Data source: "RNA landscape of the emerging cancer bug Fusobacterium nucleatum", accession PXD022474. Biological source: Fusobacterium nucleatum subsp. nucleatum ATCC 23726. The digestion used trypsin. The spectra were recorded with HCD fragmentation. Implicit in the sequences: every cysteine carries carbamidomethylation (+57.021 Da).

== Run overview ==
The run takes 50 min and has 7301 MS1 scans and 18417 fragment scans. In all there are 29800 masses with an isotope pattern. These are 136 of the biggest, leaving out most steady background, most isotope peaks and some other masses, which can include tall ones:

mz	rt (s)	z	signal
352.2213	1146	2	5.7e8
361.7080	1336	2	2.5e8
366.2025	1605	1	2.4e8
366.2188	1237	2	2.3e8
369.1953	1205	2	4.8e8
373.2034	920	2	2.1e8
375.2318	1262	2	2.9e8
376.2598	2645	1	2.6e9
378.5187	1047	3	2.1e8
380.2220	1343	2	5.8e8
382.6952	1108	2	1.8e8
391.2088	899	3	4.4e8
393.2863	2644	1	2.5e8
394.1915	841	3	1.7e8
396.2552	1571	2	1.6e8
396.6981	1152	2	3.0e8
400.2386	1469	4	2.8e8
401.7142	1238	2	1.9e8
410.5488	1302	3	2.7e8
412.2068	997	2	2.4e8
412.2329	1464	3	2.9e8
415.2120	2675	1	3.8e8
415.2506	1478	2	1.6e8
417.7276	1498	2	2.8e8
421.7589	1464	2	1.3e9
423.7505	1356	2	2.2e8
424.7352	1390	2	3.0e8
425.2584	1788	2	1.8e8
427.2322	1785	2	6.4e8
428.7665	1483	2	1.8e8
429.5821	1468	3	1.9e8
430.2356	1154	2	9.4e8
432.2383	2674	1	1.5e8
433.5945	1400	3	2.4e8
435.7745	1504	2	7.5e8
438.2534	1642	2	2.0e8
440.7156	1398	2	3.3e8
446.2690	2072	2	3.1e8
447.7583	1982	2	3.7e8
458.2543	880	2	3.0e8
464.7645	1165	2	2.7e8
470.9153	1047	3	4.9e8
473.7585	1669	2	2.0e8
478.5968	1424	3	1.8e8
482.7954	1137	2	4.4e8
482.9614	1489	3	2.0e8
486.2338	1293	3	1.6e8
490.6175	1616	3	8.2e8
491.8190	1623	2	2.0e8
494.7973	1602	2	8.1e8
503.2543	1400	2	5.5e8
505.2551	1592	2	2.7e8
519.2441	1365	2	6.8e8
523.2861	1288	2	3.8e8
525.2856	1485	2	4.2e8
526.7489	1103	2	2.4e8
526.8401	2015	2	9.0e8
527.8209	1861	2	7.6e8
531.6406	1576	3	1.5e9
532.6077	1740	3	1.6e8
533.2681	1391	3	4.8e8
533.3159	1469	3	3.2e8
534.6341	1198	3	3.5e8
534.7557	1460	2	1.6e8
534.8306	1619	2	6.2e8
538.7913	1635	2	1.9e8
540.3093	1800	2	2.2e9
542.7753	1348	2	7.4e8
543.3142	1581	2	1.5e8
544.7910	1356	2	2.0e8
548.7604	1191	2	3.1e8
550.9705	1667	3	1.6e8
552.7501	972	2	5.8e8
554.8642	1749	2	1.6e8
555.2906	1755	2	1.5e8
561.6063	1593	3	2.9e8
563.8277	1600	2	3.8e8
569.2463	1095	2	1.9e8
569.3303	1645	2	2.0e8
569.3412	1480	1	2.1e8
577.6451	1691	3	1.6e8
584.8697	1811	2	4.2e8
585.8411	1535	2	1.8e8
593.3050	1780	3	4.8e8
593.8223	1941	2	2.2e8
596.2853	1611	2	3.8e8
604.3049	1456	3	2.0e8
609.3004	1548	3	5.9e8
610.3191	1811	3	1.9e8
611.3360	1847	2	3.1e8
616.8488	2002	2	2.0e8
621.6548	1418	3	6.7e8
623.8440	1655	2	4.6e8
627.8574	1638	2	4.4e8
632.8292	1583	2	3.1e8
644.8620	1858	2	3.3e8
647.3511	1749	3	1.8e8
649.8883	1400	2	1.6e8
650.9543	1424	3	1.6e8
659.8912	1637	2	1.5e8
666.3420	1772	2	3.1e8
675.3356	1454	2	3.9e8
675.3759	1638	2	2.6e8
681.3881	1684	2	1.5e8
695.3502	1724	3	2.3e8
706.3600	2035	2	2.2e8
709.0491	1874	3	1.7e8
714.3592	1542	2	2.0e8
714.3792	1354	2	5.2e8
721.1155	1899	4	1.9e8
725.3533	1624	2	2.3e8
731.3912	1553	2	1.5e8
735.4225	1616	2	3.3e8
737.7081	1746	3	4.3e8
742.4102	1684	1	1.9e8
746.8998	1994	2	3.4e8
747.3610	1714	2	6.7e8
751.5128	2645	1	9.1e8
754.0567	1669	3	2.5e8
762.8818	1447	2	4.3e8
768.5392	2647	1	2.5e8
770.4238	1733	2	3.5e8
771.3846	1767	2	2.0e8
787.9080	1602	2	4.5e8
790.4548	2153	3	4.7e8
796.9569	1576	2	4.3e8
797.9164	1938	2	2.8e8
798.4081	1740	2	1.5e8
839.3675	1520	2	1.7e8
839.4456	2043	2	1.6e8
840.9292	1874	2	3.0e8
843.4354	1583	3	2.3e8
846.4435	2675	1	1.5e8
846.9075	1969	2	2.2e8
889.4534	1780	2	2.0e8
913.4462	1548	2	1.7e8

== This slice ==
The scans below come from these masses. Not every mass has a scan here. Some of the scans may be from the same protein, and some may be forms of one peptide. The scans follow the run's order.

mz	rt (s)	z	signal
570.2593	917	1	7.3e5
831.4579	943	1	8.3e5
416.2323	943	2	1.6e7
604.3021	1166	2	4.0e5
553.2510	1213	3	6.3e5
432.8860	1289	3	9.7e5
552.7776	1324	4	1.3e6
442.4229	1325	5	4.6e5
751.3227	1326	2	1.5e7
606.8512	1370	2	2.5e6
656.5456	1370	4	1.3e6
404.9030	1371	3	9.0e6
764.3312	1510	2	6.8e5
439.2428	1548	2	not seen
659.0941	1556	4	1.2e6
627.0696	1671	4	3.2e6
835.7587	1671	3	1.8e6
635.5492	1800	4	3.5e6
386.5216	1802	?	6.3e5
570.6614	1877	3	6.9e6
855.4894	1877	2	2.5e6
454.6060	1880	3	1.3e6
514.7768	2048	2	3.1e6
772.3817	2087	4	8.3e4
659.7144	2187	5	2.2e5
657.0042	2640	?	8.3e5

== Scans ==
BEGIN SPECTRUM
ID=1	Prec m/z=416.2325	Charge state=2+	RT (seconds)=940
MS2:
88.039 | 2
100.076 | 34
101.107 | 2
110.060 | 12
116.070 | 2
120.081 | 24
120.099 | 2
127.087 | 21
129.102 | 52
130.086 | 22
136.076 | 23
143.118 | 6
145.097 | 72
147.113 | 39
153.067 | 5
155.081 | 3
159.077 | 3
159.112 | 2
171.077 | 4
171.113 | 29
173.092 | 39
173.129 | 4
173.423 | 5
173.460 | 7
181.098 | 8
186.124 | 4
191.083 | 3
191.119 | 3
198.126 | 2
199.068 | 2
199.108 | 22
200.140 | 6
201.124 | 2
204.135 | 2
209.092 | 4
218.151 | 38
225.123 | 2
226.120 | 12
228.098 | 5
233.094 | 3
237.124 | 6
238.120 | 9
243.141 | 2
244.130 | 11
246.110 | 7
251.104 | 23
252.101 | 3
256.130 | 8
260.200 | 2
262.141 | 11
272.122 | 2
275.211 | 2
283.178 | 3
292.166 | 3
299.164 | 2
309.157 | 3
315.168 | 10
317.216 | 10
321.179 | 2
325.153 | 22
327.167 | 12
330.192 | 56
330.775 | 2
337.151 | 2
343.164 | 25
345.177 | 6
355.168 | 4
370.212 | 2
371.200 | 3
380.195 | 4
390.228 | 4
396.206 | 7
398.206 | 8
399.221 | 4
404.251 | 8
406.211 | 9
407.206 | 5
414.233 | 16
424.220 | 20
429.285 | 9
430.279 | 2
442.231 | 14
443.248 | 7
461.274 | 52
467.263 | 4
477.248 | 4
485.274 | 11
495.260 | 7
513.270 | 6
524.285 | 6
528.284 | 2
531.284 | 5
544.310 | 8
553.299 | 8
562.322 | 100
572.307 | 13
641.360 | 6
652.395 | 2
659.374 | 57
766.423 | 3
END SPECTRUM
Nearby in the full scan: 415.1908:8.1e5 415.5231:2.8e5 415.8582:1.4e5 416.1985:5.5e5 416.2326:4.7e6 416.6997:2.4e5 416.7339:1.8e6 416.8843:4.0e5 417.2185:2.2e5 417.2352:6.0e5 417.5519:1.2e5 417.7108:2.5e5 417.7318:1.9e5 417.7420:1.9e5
First choice: ATPTGSVAK
Assignment confidence: confident
Competing matches: none found
Ion assignments:
imm K 101.11
y1-H2O 129.10
y1-NH3 130.09
int. VA-CO 143.12
a2 145.10
y1 147.11
b2-H2O 155.08
int. TG 159.08
int. VA 171.11
b2 173.09
int. TP-H2O 181.10
int. TP 199.11
y2-H2O 200.14
y2-NH3 201.12
y2 218.15
int. GSV-H2O 226.12
int. TGS-H2O 228.10
int. PTG-H2O 238.12
int. GSV 244.13
int. TGS 246.11
int. PTG 256.13
int. GSVA 315.17
y3 317.22
y7++ 330.19
int. PTGS 343.16
int. TGSV 345.18
b4 371.20
y4 404.25
int. PTGSV 442.23
y5 461.27
int. PTGSVA 513.27
y6-H2O 544.31
y6 562.32
y7-H2O 641.36
y7 659.37

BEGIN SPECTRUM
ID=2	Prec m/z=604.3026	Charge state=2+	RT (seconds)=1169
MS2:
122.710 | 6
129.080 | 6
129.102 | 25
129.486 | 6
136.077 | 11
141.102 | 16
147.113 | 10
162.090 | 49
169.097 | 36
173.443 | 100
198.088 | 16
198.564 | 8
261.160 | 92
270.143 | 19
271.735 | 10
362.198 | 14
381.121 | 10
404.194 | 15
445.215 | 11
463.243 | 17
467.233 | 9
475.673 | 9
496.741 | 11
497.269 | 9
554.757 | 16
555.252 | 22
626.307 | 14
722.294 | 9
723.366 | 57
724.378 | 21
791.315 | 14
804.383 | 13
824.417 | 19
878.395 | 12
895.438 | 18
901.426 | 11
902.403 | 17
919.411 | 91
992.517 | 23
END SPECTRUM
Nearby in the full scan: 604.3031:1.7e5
First choice: GSAPATPYTTNK
Assignment confidence: confident
Competing matches: none found
Ion assignments:
y1-H2O 129.10
imm Y 136.08
y1 147.11
b3-H2O 198.09
y2 261.16
int. PAT 270.14
y3 362.20
y7-NH3++ 404.19
y4 463.24
b6-H2O 467.23
y5 626.31
y6 723.37
y7 824.42
y8 895.44
y9 992.52

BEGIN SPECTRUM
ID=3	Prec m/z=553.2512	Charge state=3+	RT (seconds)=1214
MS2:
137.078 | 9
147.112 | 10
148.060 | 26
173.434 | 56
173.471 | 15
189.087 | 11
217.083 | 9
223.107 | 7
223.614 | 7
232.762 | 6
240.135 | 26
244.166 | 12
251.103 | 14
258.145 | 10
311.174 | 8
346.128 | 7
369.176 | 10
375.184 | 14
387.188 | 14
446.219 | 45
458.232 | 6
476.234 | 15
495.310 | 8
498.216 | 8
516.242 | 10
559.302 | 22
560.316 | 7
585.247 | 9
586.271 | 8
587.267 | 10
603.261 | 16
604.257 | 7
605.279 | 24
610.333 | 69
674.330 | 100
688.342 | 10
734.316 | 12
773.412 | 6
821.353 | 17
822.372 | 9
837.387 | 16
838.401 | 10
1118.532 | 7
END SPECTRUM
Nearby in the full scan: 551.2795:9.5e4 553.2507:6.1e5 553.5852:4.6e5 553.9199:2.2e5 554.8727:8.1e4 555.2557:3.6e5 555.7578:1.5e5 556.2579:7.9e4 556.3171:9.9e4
First choice: RM[Oxidation]AALDYSEEKEAE
Assignment confidence: confident
Competing matches: none found
Ion assignments:
y1 148.06
int. SE-CO 189.09
int. SE 217.08
int. YS-CO 223.11
b4++ 223.61
int. EK-H2O 240.14
int. YS 251.10
int. EK 258.15
int. EEK-H2O 369.18
b3 375.18
int. EEK 387.19
b4 446.22
y4-H2O 458.23
y4 476.23
b5 559.30
y5-H2O 587.27
y5 605.28
b6-CH4SO 610.33
b6 674.33
y6 734.32
y7 821.35
b7 837.39

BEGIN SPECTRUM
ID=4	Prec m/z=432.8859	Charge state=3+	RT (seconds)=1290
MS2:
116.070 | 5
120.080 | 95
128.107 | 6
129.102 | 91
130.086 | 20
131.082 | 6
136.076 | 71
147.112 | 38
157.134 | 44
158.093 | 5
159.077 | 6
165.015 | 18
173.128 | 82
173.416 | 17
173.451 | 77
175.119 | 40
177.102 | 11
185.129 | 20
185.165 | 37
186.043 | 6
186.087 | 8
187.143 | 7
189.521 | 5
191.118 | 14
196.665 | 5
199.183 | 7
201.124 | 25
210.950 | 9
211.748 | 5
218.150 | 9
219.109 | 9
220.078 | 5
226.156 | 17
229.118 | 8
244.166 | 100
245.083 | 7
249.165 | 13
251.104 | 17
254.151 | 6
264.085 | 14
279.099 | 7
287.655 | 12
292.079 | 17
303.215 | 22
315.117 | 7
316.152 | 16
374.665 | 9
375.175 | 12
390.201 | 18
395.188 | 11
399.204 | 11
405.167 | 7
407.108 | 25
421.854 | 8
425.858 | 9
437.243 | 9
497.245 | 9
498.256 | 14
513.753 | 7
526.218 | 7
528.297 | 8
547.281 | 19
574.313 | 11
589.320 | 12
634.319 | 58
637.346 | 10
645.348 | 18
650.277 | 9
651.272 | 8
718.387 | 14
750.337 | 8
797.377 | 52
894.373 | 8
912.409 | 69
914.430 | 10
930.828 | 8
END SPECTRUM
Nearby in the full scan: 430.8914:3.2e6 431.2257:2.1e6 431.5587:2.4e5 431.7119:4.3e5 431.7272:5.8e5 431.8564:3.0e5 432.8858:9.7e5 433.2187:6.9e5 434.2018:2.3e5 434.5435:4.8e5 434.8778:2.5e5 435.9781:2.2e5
First choice: LASLDYSDEKR
Assignment confidence: confident
Competing matches: none found
Ion assignments:
imm Y 136.08
a2 157.13
y1-NH3 158.09
y1 175.12
b2 185.13
a3 244.17
b3-H2O 254.15
y2 303.22
int. SLD 316.15
y4 547.28
y5 634.32
y6 797.38
y7 912.41

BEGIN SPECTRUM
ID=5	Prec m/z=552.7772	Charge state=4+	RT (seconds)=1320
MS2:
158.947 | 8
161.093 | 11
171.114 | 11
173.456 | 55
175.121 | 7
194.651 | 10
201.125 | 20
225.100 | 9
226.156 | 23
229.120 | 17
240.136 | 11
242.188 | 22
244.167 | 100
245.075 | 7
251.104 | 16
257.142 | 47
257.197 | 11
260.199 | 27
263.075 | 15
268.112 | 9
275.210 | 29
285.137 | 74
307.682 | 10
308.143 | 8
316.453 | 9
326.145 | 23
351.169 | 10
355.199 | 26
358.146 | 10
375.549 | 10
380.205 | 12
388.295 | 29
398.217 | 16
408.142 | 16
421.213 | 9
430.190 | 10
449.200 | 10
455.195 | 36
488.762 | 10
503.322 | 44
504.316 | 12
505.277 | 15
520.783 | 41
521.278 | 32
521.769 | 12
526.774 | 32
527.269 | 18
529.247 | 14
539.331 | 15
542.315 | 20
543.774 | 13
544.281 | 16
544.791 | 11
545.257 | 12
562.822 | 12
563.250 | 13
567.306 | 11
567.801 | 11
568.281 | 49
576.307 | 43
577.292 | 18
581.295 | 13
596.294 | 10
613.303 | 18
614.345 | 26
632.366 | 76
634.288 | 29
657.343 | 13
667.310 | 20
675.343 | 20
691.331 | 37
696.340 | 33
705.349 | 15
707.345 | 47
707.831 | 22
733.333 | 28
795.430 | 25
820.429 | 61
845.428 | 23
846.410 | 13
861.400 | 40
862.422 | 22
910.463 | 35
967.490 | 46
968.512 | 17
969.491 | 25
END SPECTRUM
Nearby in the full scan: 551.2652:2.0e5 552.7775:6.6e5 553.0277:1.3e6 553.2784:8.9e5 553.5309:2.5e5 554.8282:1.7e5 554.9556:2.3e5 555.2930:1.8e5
First choice: TSHEIQKVEVM[Oxidation]DYEDLKK
Assignment confidence: confident
Competing matches: none found
Ion assignments:
a2 161.09
y3++ 194.65
y2-H2O 257.20
y2 275.21
y5-H2O++ 307.68
b3-H2O 308.14
b3 326.15
y3 388.30
y6++ 398.22
int. DYE 408.14
b4 455.20
y4 503.32
b9++ 526.77
y8++ 529.25
b10-H2O++ 567.31
b10-NH3++ 567.80
b5 568.28
b10++ 576.31
y5-H2O 614.35
y5 632.37
y10-H2O++ 634.29
b6 696.34
b12++ 707.35
y6 795.43
y7 910.46

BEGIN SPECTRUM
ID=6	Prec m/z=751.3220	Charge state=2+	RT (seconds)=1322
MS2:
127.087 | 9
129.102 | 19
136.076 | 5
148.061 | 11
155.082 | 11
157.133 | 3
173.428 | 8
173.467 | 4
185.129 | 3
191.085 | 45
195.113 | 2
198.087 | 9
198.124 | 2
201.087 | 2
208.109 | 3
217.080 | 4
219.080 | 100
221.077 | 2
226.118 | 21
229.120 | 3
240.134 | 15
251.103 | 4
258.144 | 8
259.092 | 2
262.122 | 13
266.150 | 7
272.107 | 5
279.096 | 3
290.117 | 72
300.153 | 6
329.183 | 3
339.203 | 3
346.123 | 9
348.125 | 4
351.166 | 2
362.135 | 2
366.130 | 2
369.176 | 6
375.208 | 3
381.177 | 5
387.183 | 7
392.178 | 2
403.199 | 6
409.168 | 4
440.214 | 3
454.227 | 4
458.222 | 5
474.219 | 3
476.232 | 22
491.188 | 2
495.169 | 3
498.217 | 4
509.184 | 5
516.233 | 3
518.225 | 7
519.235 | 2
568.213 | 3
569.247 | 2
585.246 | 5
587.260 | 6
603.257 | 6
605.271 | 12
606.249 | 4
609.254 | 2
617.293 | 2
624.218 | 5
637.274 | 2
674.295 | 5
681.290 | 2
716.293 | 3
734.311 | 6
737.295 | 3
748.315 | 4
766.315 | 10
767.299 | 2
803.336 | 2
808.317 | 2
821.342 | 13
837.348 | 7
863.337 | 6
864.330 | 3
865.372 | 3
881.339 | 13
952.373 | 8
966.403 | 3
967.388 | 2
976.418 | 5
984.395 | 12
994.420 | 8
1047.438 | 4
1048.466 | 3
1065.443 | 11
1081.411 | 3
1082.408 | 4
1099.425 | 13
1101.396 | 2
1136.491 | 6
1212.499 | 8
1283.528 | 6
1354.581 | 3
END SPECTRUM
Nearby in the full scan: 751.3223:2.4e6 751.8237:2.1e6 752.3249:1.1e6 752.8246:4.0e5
Against scan 3, this peptide measures about 156.10 Da lighter. Recurring here: that scan's y1, y4, y5, y6 and y7. Shifted by that mass: scan 3's b3 to 219.08 (b2 here), b4 to 290.12 (b3 here), b5 to 403.20 (b4 here), b6 to 518.23 (b5 here), b7 to 681.29 (b6 here).
First choice: M[Oxidation]AALDYSEEKEAE
Assignment confidence: confident
Competing matches: none found
Ion assignments:
imm Y 136.08
y1 148.06
b2-CH4SO 155.08
int. AL-CO 157.13
int. AL 185.13
a2 191.09
y2-H2O 201.09
int. SE 217.08
b2 219.08
b3-CH4SO 226.12
int. EK-H2O 240.13
int. YS 251.10
int. EK 258.14
int. EE 259.09
a3 262.12
b3-H2O 272.11
int. DY 279.10
b3 290.12
int. ALD 300.15
b4-CH4SO 339.20
int. SEE 346.12
int. DYS 366.13
int. EEK-H2O 369.18
int. EEK 387.18
int. LDY 392.18
b4 403.20
b5-CH4SO 454.23
y4-H2O 458.22
int. SEEK 474.22
y4 476.23
int. DYSE 495.17
int. YSEE 509.18
b5 518.23
b10-NH3++ 569.25
y5-H2O 587.26
y5 605.27
b6-CH4SO 617.29
b6 681.29
y6-H2O 716.29
y6 734.31
y7-H2O 803.34
y7 821.34
y8-H2O 966.40
y8-NH3 967.39
y8 984.40
y9-H2O 1081.41
y9-NH3 1082.41
y9 1099.43
b10-H2O 1136.49
y10 1212.50
b11 1283.53
b12 1354.58

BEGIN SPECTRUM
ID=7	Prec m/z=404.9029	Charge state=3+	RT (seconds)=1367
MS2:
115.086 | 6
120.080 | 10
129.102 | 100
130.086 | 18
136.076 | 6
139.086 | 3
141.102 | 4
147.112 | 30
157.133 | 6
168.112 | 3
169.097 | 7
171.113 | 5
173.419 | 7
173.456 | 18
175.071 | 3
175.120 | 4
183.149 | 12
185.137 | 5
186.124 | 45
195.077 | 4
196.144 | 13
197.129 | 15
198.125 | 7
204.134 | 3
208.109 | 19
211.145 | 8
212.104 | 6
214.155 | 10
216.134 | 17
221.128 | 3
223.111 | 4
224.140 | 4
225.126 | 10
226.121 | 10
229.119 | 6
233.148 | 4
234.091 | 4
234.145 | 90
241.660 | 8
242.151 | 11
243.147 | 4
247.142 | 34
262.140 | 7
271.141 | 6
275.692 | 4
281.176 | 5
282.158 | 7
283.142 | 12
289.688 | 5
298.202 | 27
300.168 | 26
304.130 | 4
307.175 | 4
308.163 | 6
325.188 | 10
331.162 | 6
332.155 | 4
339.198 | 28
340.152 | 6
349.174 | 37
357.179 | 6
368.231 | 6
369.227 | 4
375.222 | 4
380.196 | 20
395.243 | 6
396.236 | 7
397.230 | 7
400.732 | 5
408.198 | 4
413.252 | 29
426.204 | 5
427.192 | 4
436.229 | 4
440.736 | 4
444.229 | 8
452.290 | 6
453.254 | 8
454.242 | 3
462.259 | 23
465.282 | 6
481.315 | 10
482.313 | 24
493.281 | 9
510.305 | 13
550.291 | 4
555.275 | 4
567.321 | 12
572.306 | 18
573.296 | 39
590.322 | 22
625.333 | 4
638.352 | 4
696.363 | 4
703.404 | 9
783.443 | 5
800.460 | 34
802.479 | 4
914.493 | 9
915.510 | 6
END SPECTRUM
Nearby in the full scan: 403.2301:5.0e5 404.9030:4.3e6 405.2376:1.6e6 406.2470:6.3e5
First choice: IGKNPLQIDSK
Assignment confidence: confident
Competing matches: none found
Ion assignments:
y1-H2O 129.10
y1-NH3 130.09
b3-H2O++ 141.10
y1 147.11
b2 171.11
b4-H2O++ 198.13
y2-H2O 216.13
y2 234.15
b5-NH3++ 247.14
int. GKN 300.17
int. NPL 325.19
y3-H2O 331.16
y3 349.17
int. QID 357.18
b4-H2O 395.24
y7++ 400.73
b4 413.25
int. PLQI 452.29
y4 462.26
a5 482.31
b5-NH3 493.28
b5 510.31
y5-H2O 572.31
y5-NH3 573.30
y5 590.32
y6 703.40
y7 800.46
y8 914.49

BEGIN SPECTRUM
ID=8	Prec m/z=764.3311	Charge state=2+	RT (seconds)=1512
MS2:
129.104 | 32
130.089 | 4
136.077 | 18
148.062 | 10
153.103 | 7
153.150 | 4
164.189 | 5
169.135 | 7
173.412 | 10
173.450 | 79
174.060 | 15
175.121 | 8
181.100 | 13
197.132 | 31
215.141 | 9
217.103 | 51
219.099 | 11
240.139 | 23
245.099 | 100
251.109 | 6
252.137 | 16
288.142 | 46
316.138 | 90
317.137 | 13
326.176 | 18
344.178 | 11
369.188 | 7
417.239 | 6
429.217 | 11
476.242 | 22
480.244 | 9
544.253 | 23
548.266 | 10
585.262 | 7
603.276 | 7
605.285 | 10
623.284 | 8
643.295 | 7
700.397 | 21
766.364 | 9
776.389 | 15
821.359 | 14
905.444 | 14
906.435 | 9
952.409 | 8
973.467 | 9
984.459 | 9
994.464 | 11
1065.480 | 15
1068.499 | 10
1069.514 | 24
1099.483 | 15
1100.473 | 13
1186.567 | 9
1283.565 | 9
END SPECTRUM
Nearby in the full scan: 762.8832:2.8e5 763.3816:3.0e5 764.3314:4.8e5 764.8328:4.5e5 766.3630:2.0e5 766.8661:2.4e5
Relative to scan 6, the neutral mass is about 26.02 Da heavier. Shared peaks include that scan's y1, y4, y5 and y7. Moved by the same mass: scan 6's b2 to 245.10, b3 to 316.14, b4 to 429.22, b5 to 544.25.
First choice: [Delta:H(2)C(2)]-M[Oxidation]AALDYSEEKEAE
Assignment confidence: fairly confident
Competing matches: none found
Ion assignments:
imm Y 136.08
y1 148.06
b1 174.06
b2-CH4SO 181.10
a2 217.10
y2 219.10
b2 245.10
b3-CH4SO 252.14
a3 288.14
b3 316.14
b4 429.22
y4 476.24
b5 544.25
y5 605.29
y7 821.36
y11 1283.57

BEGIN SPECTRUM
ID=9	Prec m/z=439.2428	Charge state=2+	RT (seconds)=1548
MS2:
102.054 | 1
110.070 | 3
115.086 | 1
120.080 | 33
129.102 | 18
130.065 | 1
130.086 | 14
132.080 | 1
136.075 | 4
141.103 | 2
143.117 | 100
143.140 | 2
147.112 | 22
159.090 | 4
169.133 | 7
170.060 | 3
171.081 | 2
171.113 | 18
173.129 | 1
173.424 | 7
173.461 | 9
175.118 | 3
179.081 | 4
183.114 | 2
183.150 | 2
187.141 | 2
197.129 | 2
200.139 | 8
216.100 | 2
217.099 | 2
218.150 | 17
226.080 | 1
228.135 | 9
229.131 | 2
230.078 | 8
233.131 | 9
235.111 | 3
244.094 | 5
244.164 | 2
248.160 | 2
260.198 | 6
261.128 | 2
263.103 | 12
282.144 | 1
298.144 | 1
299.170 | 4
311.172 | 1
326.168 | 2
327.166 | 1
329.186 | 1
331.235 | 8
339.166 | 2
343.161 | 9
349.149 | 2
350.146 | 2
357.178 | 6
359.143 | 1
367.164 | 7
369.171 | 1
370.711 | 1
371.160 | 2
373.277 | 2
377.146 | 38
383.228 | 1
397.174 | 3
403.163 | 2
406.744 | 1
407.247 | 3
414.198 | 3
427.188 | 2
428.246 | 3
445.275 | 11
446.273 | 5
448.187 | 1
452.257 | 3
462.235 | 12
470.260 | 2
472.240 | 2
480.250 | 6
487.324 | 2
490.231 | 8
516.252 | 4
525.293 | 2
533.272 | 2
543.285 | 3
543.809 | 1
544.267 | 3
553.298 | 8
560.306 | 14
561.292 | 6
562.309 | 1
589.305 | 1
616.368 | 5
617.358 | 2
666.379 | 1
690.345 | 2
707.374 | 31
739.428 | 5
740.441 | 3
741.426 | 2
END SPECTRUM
First choice: AVFDNLAK
Assignment confidence: fairly confident
Competing matches: none found
Ion assignments:
imm F 120.08
y1-H2O 129.10
y1-NH3 130.09
a2 143.12
y1 147.11
b2 171.11
y2-H2O 200.14
y2 218.15
int. NL 228.14
int. DN 230.08
int. FD 263.10
int. NLA 299.17
y3 331.24
int. DNL 343.16
int. FDN 377.15
int. DNLA 414.20
y4-NH3 428.25
y4 445.28
int. FDNL 490.23
y5-NH3 543.29
y5 560.31
y6-NH3 690.35
y6 707.37

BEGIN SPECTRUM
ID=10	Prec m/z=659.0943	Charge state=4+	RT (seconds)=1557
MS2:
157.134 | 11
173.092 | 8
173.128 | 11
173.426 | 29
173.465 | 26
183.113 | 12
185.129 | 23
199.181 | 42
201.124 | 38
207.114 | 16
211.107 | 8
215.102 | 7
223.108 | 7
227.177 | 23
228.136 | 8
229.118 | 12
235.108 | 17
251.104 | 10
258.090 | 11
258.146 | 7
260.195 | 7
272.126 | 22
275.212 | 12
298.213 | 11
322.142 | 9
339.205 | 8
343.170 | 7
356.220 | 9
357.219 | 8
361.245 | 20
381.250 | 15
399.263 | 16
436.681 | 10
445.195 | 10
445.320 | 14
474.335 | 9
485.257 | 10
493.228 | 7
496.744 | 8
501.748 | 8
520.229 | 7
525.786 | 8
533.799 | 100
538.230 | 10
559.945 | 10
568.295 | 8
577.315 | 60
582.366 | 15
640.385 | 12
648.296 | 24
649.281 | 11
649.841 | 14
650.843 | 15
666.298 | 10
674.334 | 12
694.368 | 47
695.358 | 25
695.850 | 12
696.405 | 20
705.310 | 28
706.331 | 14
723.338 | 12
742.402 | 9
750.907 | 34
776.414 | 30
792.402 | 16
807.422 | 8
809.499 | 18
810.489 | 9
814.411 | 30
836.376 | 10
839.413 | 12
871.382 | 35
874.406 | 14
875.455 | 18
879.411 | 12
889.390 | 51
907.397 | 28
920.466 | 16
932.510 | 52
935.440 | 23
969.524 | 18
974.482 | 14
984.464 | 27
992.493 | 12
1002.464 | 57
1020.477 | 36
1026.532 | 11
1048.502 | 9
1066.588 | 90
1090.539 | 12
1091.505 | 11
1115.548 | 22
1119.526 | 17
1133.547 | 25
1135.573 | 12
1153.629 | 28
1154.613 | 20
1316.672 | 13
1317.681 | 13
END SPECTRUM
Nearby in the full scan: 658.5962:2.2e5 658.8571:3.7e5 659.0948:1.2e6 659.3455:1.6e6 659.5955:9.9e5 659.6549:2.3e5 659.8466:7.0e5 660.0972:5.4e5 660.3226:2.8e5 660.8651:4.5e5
First choice: EAEAHQGPSIIIAYSPCINHGIKK
Assignment confidence: confident
Competing matches: none found
Ion assignments:
int. IA-CO 157.13
a2 173.09
int. SI-CO 173.13
int. SI-H2O 183.11
int. IA 185.13
int. II-CO 199.18
int. SI 201.12
int. AY-CO 207.11
int. YS-CO 223.11
int. II 227.18
int. IN 228.14
int. AY 235.11
int. YS 251.10
int. PC 258.09
int. AEA 272.13
y2 275.21
int. IIA 298.21
int. AYS 322.14
b9-H2O++ 445.20
y4 445.32
b10-H2O++ 501.75
y9++ 533.80
b5 538.23
y10-H2O++ 568.30
y10++ 577.32
y5 582.37
y11-H2O++ 649.84
b13-NH3++ 650.84
b6 666.30
y12++ 694.37
y6 696.41
b7-H2O 705.31
y13-NH3++ 742.40
y13++ 750.91
y7 809.50
b9-H2O 889.39
b9 907.40
y8 969.52
b10-H2O 1002.46
b10 1020.48
y9 1066.59
b11-H2O 1115.55
b11 1133.55
y10 1153.63
y11 1316.67
b13 1317.68

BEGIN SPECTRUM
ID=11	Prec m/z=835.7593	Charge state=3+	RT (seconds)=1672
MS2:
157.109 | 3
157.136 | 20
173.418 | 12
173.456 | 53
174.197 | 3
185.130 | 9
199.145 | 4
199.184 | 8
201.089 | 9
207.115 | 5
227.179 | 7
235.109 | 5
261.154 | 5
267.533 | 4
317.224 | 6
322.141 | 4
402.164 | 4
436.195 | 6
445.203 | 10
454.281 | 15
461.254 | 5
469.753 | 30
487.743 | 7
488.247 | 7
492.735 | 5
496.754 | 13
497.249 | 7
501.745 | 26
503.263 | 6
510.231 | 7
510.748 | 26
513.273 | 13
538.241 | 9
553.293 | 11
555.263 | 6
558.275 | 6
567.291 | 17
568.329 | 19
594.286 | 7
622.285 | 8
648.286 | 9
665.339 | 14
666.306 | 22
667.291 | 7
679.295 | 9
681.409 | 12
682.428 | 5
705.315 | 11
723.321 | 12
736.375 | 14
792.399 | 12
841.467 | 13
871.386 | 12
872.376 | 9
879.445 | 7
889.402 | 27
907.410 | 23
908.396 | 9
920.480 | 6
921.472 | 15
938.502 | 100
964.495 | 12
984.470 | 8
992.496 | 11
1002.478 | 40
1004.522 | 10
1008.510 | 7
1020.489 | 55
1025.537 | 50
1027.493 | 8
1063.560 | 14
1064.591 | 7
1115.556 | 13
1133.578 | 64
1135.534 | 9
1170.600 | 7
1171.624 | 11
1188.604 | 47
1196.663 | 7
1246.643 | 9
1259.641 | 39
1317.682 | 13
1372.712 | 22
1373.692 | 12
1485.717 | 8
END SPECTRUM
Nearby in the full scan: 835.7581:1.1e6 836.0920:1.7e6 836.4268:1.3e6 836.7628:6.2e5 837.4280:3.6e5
Compared with scan 10, this peptide measures about 128.09 Da lighter. Recurring here: scan 10's b5, b6, b9, b10 and b13. Shifted by that mass, divided by the ion's charge: that scan's y4 to 317.22 (y3 here), y5 to 454.28 (y4 here), y7 to 681.41 (y6 here), y9 to 938.50 (y8 here), y9++ to 469.75 (y8++ here).
First choice: EAEAHQGPSIIIAYSPCINHGIK
Assignment confidence: confident
Competing matches: none found
Ion assignments:
int. II-CO 199.18
b2 201.09
int. AY-CO 207.12
int. II 227.18
int. AY 235.11
y3 317.22
b9-H2O++ 445.20
y4 454.28
y8++ 469.75
b10-H2O++ 501.75
b10++ 510.75
y9++ 513.27
b5 538.24
b11-H2O++ 558.28
b11++ 567.29
y5 568.33
int. PCINH 622.29
b6-H2O 648.29
b6 666.31
y6 681.41
b7-H2O 705.32
b7 723.32
b9-H2O 889.40
b9 907.41
y8-NH3 921.47
y8 938.50
a10 992.50
b10-H2O 1002.48
y9-NH3 1008.51
b10 1020.49
y9 1025.54
b11-H2O 1115.56
b11 1133.58
y10-H2O 1170.60
y10 1188.60
b12 1246.64
y11 1259.64
b13 1317.68
y12 1372.71
Likely also present: ALSDGYVDIAGPSYNK [z=2] - b2 185.13, y6 665.34, y7 736.38, y10 1063.56, y14 1485.72

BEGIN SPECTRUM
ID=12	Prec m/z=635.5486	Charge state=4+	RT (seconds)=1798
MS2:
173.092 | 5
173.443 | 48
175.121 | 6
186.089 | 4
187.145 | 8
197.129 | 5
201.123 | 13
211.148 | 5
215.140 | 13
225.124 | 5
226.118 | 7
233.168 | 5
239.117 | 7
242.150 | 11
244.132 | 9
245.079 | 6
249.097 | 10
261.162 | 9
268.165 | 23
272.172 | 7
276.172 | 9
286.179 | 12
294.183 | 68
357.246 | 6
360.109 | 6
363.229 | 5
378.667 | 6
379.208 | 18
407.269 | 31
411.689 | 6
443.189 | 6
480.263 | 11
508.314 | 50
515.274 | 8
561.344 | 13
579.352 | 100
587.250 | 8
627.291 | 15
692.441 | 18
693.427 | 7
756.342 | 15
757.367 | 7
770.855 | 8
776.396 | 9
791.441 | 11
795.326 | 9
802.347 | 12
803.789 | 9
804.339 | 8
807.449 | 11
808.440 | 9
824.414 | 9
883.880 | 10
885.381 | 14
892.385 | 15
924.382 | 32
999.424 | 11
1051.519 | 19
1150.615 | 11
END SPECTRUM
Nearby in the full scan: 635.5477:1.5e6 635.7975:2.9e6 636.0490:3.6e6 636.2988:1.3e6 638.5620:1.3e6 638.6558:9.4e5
First choice: IQHTM[Oxidation]EENM[Oxidation]DKVDEDIATLFK
Assignment confidence: confident
Competing matches: none found
Ion assignments:
int. AT 173.09
int. TL-CO 187.15
int. TL-H2O 197.13
int. TL 215.14
b2-NH3 225.12
int. LF-CO 233.17
int. HT 239.12
b2 242.15
int. DK 244.13
int. DE 245.08
int. LF 261.16
int. IAT-H2O 268.17
y2-H2O 276.17
int. IAT 286.18
y2 294.18
b6++ 378.67
b3 379.21
y3 407.27
b7++ 443.19
b4 480.26
y4 508.31
y5-H2O 561.34
y5 579.35
b5 627.29
y6 692.44
b6 756.34
b13++ 802.35
y7 807.45
b7 885.38
b15++ 924.38
b8 999.42
y9 1051.52
y10 1150.62

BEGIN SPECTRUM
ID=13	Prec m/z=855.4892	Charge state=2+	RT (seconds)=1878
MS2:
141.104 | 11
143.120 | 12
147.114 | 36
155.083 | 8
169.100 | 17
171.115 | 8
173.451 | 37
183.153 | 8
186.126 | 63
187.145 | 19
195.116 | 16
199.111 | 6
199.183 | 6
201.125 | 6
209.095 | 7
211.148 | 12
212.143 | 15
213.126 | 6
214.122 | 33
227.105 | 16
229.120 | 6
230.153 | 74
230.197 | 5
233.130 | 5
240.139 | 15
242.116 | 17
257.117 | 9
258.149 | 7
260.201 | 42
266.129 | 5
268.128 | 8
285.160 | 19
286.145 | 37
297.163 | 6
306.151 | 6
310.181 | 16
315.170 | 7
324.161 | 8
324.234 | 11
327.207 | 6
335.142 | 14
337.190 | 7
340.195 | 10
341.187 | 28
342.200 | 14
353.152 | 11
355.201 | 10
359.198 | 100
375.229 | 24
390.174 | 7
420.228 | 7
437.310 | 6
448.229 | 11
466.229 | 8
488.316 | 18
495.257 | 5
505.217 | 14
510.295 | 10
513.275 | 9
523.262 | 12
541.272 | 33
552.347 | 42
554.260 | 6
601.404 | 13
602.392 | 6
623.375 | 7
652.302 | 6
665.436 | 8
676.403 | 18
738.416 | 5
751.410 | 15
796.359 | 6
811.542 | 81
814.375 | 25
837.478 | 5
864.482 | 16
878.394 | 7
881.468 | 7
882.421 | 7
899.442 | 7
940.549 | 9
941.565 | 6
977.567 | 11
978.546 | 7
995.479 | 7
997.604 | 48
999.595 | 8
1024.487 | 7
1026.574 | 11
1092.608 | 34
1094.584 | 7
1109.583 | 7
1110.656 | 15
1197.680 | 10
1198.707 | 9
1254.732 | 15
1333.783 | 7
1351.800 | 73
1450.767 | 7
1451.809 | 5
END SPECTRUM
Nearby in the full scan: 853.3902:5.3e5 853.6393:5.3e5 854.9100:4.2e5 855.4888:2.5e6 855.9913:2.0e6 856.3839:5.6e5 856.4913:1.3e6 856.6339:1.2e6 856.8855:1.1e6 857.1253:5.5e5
First choice: TKEPGSLGEPLLLDIK
Assignment confidence: confident
Competing matches: none found
Ion assignments:
int. LG-CO 143.12
y1 147.11
int. PG 155.08
int. LG 171.12
int. PL-CO 183.15
int. EP-CO 199.11
int. SL 201.13
int. EP-H2O 209.10
int. PL 211.15
b2-H2O 212.14
b2-NH3 213.13
int. EP 227.11
int. LD 229.12
b2 230.15
int. KE-H2O 240.14
int. PGS 242.12
int. KE 258.15
y2 260.20
int. GSLG 315.17
int. PLL 324.23
int. KEP-H2O 337.19
b3-H2O 341.19
int. KEP 355.20
b3 359.20
y3 375.23
y4 488.32
b5-H2O 495.26
b5 513.28
int. PGSLGE 541.27
int. PLLLD 552.35
y5 601.40
int. PLLLDI 665.44
y13++ 676.40
y7 811.54
b9-NH3 882.42
b9 899.44
y9 997.60
b11 1109.58
y12 1254.73
y13-H2O 1333.78
y13 1351.80
b14 1450.77

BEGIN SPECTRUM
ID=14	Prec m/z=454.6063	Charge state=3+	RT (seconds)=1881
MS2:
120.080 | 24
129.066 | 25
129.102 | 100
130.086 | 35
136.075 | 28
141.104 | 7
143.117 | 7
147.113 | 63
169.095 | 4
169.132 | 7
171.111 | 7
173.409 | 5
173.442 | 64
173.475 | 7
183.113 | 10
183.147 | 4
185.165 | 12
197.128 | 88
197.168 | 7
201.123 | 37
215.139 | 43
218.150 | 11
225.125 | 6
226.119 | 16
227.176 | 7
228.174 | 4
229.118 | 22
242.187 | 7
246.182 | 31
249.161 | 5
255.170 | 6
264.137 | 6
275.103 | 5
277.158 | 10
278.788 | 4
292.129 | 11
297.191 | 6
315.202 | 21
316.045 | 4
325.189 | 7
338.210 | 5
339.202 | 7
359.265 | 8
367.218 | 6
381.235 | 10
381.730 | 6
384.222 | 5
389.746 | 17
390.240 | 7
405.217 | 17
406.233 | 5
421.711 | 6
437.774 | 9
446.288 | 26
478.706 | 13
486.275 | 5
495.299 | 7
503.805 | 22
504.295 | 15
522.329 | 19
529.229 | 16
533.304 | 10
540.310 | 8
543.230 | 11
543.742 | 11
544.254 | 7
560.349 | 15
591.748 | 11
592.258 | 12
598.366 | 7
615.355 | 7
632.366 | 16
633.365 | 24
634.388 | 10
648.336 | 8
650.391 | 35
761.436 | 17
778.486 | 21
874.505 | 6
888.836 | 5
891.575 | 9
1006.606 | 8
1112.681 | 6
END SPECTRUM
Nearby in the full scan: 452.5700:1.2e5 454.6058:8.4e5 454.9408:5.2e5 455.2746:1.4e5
First choice: EILDLKQYLVK
Assignment confidence: confident
Competing matches: none found
Ion assignments:
y1-H2O 129.10
y1-NH3 130.09
imm Y 136.08
y1 147.11
a2 215.14
b2-H2O 225.13
y2 246.18
b3-H2O 338.21
y3 359.27
y6-NH3++ 381.24
y6++ 389.75
int. QYL 405.22
y7-NH3++ 437.77
y7++ 446.29
y8++ 503.81
y4 522.33
y9++ 560.35
y5-NH3 633.37
y5 650.39
y6 778.49
y7 891.58
y8 1006.61

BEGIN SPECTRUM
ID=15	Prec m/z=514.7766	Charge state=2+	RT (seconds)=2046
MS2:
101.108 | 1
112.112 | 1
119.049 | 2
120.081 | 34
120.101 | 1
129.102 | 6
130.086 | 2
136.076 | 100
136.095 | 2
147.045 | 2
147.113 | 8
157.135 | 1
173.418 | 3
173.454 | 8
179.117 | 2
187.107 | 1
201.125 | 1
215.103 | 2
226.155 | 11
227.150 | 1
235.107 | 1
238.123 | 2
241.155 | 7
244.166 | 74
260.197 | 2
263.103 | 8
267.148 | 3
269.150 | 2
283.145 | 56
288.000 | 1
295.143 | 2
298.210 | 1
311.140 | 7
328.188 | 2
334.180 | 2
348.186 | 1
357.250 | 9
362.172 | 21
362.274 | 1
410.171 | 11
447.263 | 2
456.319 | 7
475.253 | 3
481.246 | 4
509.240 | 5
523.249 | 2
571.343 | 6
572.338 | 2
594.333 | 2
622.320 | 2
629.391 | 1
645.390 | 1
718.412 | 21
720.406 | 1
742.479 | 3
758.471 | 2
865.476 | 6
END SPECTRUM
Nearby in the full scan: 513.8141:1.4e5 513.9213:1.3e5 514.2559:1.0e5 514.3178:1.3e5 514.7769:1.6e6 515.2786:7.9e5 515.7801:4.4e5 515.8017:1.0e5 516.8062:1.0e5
First choice: YFFDVLPK
Assignment confidence: confident
Competing matches: none found
Ion assignments:
imm K 101.11
imm F 120.08
y1-H2O 129.10
y1-NH3 130.09
imm Y 136.08
y1 147.11
int. DV-CO 187.11
int. DV 215.10
y2-H2O 226.16
int. FD-CO 235.11
y2 244.17
int. FD 263.10
int. FF-CO 267.15
a2 283.15
int. FF 295.14
b2 311.14
int. DVL 328.19
y3 357.25
int. FDV 362.17
int. FFD 410.17
y4 456.32
int. FDVL 475.25
int. FFDV 509.24
y5 571.34
y6 718.41
y7 865.48

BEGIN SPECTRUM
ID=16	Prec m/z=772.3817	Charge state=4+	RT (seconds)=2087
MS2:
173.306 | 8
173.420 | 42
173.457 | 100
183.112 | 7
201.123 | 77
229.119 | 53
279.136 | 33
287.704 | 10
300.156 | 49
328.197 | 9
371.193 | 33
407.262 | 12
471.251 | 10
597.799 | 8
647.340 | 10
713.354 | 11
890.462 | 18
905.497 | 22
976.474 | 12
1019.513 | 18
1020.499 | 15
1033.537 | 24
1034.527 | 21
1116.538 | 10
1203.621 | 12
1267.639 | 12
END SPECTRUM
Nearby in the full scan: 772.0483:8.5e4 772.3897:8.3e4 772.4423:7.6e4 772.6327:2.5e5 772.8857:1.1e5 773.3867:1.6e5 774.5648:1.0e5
First choice: DLAAIAM[Oxidation]SYGHIYVAQVSM[Oxidation]GANQQQFIK
Assignment confidence: tentative
Competing matches: none found
Ion assignments:
a2 201.12
b2 229.12
b3 300.16
b4 371.19
y3 407.26
y7 905.50
y9 1033.54

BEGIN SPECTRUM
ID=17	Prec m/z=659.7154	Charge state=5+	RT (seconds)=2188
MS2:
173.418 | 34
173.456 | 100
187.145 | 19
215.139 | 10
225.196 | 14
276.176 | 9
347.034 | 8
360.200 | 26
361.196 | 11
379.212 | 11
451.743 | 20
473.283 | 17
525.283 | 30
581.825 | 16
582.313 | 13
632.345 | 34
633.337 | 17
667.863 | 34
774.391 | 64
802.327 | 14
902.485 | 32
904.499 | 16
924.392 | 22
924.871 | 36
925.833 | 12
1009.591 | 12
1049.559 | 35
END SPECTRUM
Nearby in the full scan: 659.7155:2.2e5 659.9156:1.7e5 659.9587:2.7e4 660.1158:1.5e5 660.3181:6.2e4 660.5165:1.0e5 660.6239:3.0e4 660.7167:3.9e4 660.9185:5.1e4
Against scan 12, this peptide measures about 755.38 Da heavier. Recurring here: that scan's b3 and b15++. Shifted by that mass: scan 12's y2 to 1049.56 (y8 here).
First choice: IQHTM[Oxidation]EENM[Oxidation]DKVDEDIATLFKDWIANR
Assignment confidence: fairly confident
Competing matches: none found
Ion assignments:
int. TL-CO 187.15
int. TL 215.14
y3 360.20
b3-H2O 361.20
b3 379.21
y7++ 451.74
y4 473.28
y8++ 525.28
y9++ 581.83
y10++ 632.35
y11++ 667.86
y6 774.39
b13++ 802.33
y7 902.49
b15++ 924.39
y8 1049.56

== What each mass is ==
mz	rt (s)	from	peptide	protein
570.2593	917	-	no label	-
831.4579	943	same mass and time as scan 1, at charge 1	ATPTGSVAK	nifJ
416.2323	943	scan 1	ATPTGSVAK	nifJ
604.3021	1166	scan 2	GSAPATPYTTNK	nifJ
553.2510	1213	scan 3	RM[Oxidation]AALDYSEEKEAE	nifJ
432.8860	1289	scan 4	LASLDYSDEKR	a variant or close relative of nifJ
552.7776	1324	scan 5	TSHEIQKVEVM[Oxidation]DYEDLKK	nifJ
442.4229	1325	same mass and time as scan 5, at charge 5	TSHEIQKVEVM[Oxidation]DYEDLKK	nifJ
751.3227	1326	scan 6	M[Oxidation]AALDYSEEKEAE	nifJ
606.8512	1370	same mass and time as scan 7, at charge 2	IGKNPLQIDSK	nifJ
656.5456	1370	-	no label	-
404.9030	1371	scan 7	IGKNPLQIDSK	nifJ
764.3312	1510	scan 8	[Delta:H(2)C(2)]-M[Oxidation]AALDYSEEKEAE	nifJ
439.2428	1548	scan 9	AVFDNLAK	nifJ
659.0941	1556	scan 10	EAEAHQGPSIIIAYSPCINHGIKK	nifJ
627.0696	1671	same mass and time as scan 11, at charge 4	EAEAHQGPSIIIAYSPCINHGIK	nifJ
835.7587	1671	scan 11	EAEAHQGPSIIIAYSPCINHGIK	nifJ
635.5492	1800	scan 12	IQHTM[Oxidation]EENM[Oxidation]DKVDEDIATLFK	nifJ
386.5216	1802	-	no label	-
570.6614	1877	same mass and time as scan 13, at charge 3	TKEPGSLGEPLLLDIK	nifJ
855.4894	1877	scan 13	TKEPGSLGEPLLLDIK	nifJ
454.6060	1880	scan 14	EILDLKQYLVK	nifJ
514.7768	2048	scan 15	YFFDVLPK	nifJ
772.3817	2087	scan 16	DLAAIAM[Oxidation]SYGHIYVAQVSM[Oxidation]GANQQQFIK (uncertain)	nifJ, if the peptide is right
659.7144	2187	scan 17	IQHTM[Oxidation]EENM[Oxidation]DKVDEDIATLFKDWIANR	nifJ
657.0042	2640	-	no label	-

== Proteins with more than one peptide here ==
- Scans 1, 2, 3, 4, 5, 6, 7, 8, 9, 10, 11, 12, 13, 14, 15 and 17: 15 peptides of Pyruvate synthase (nifJ, D5RD18) or of its close relatives. Scan 16 may belong here too.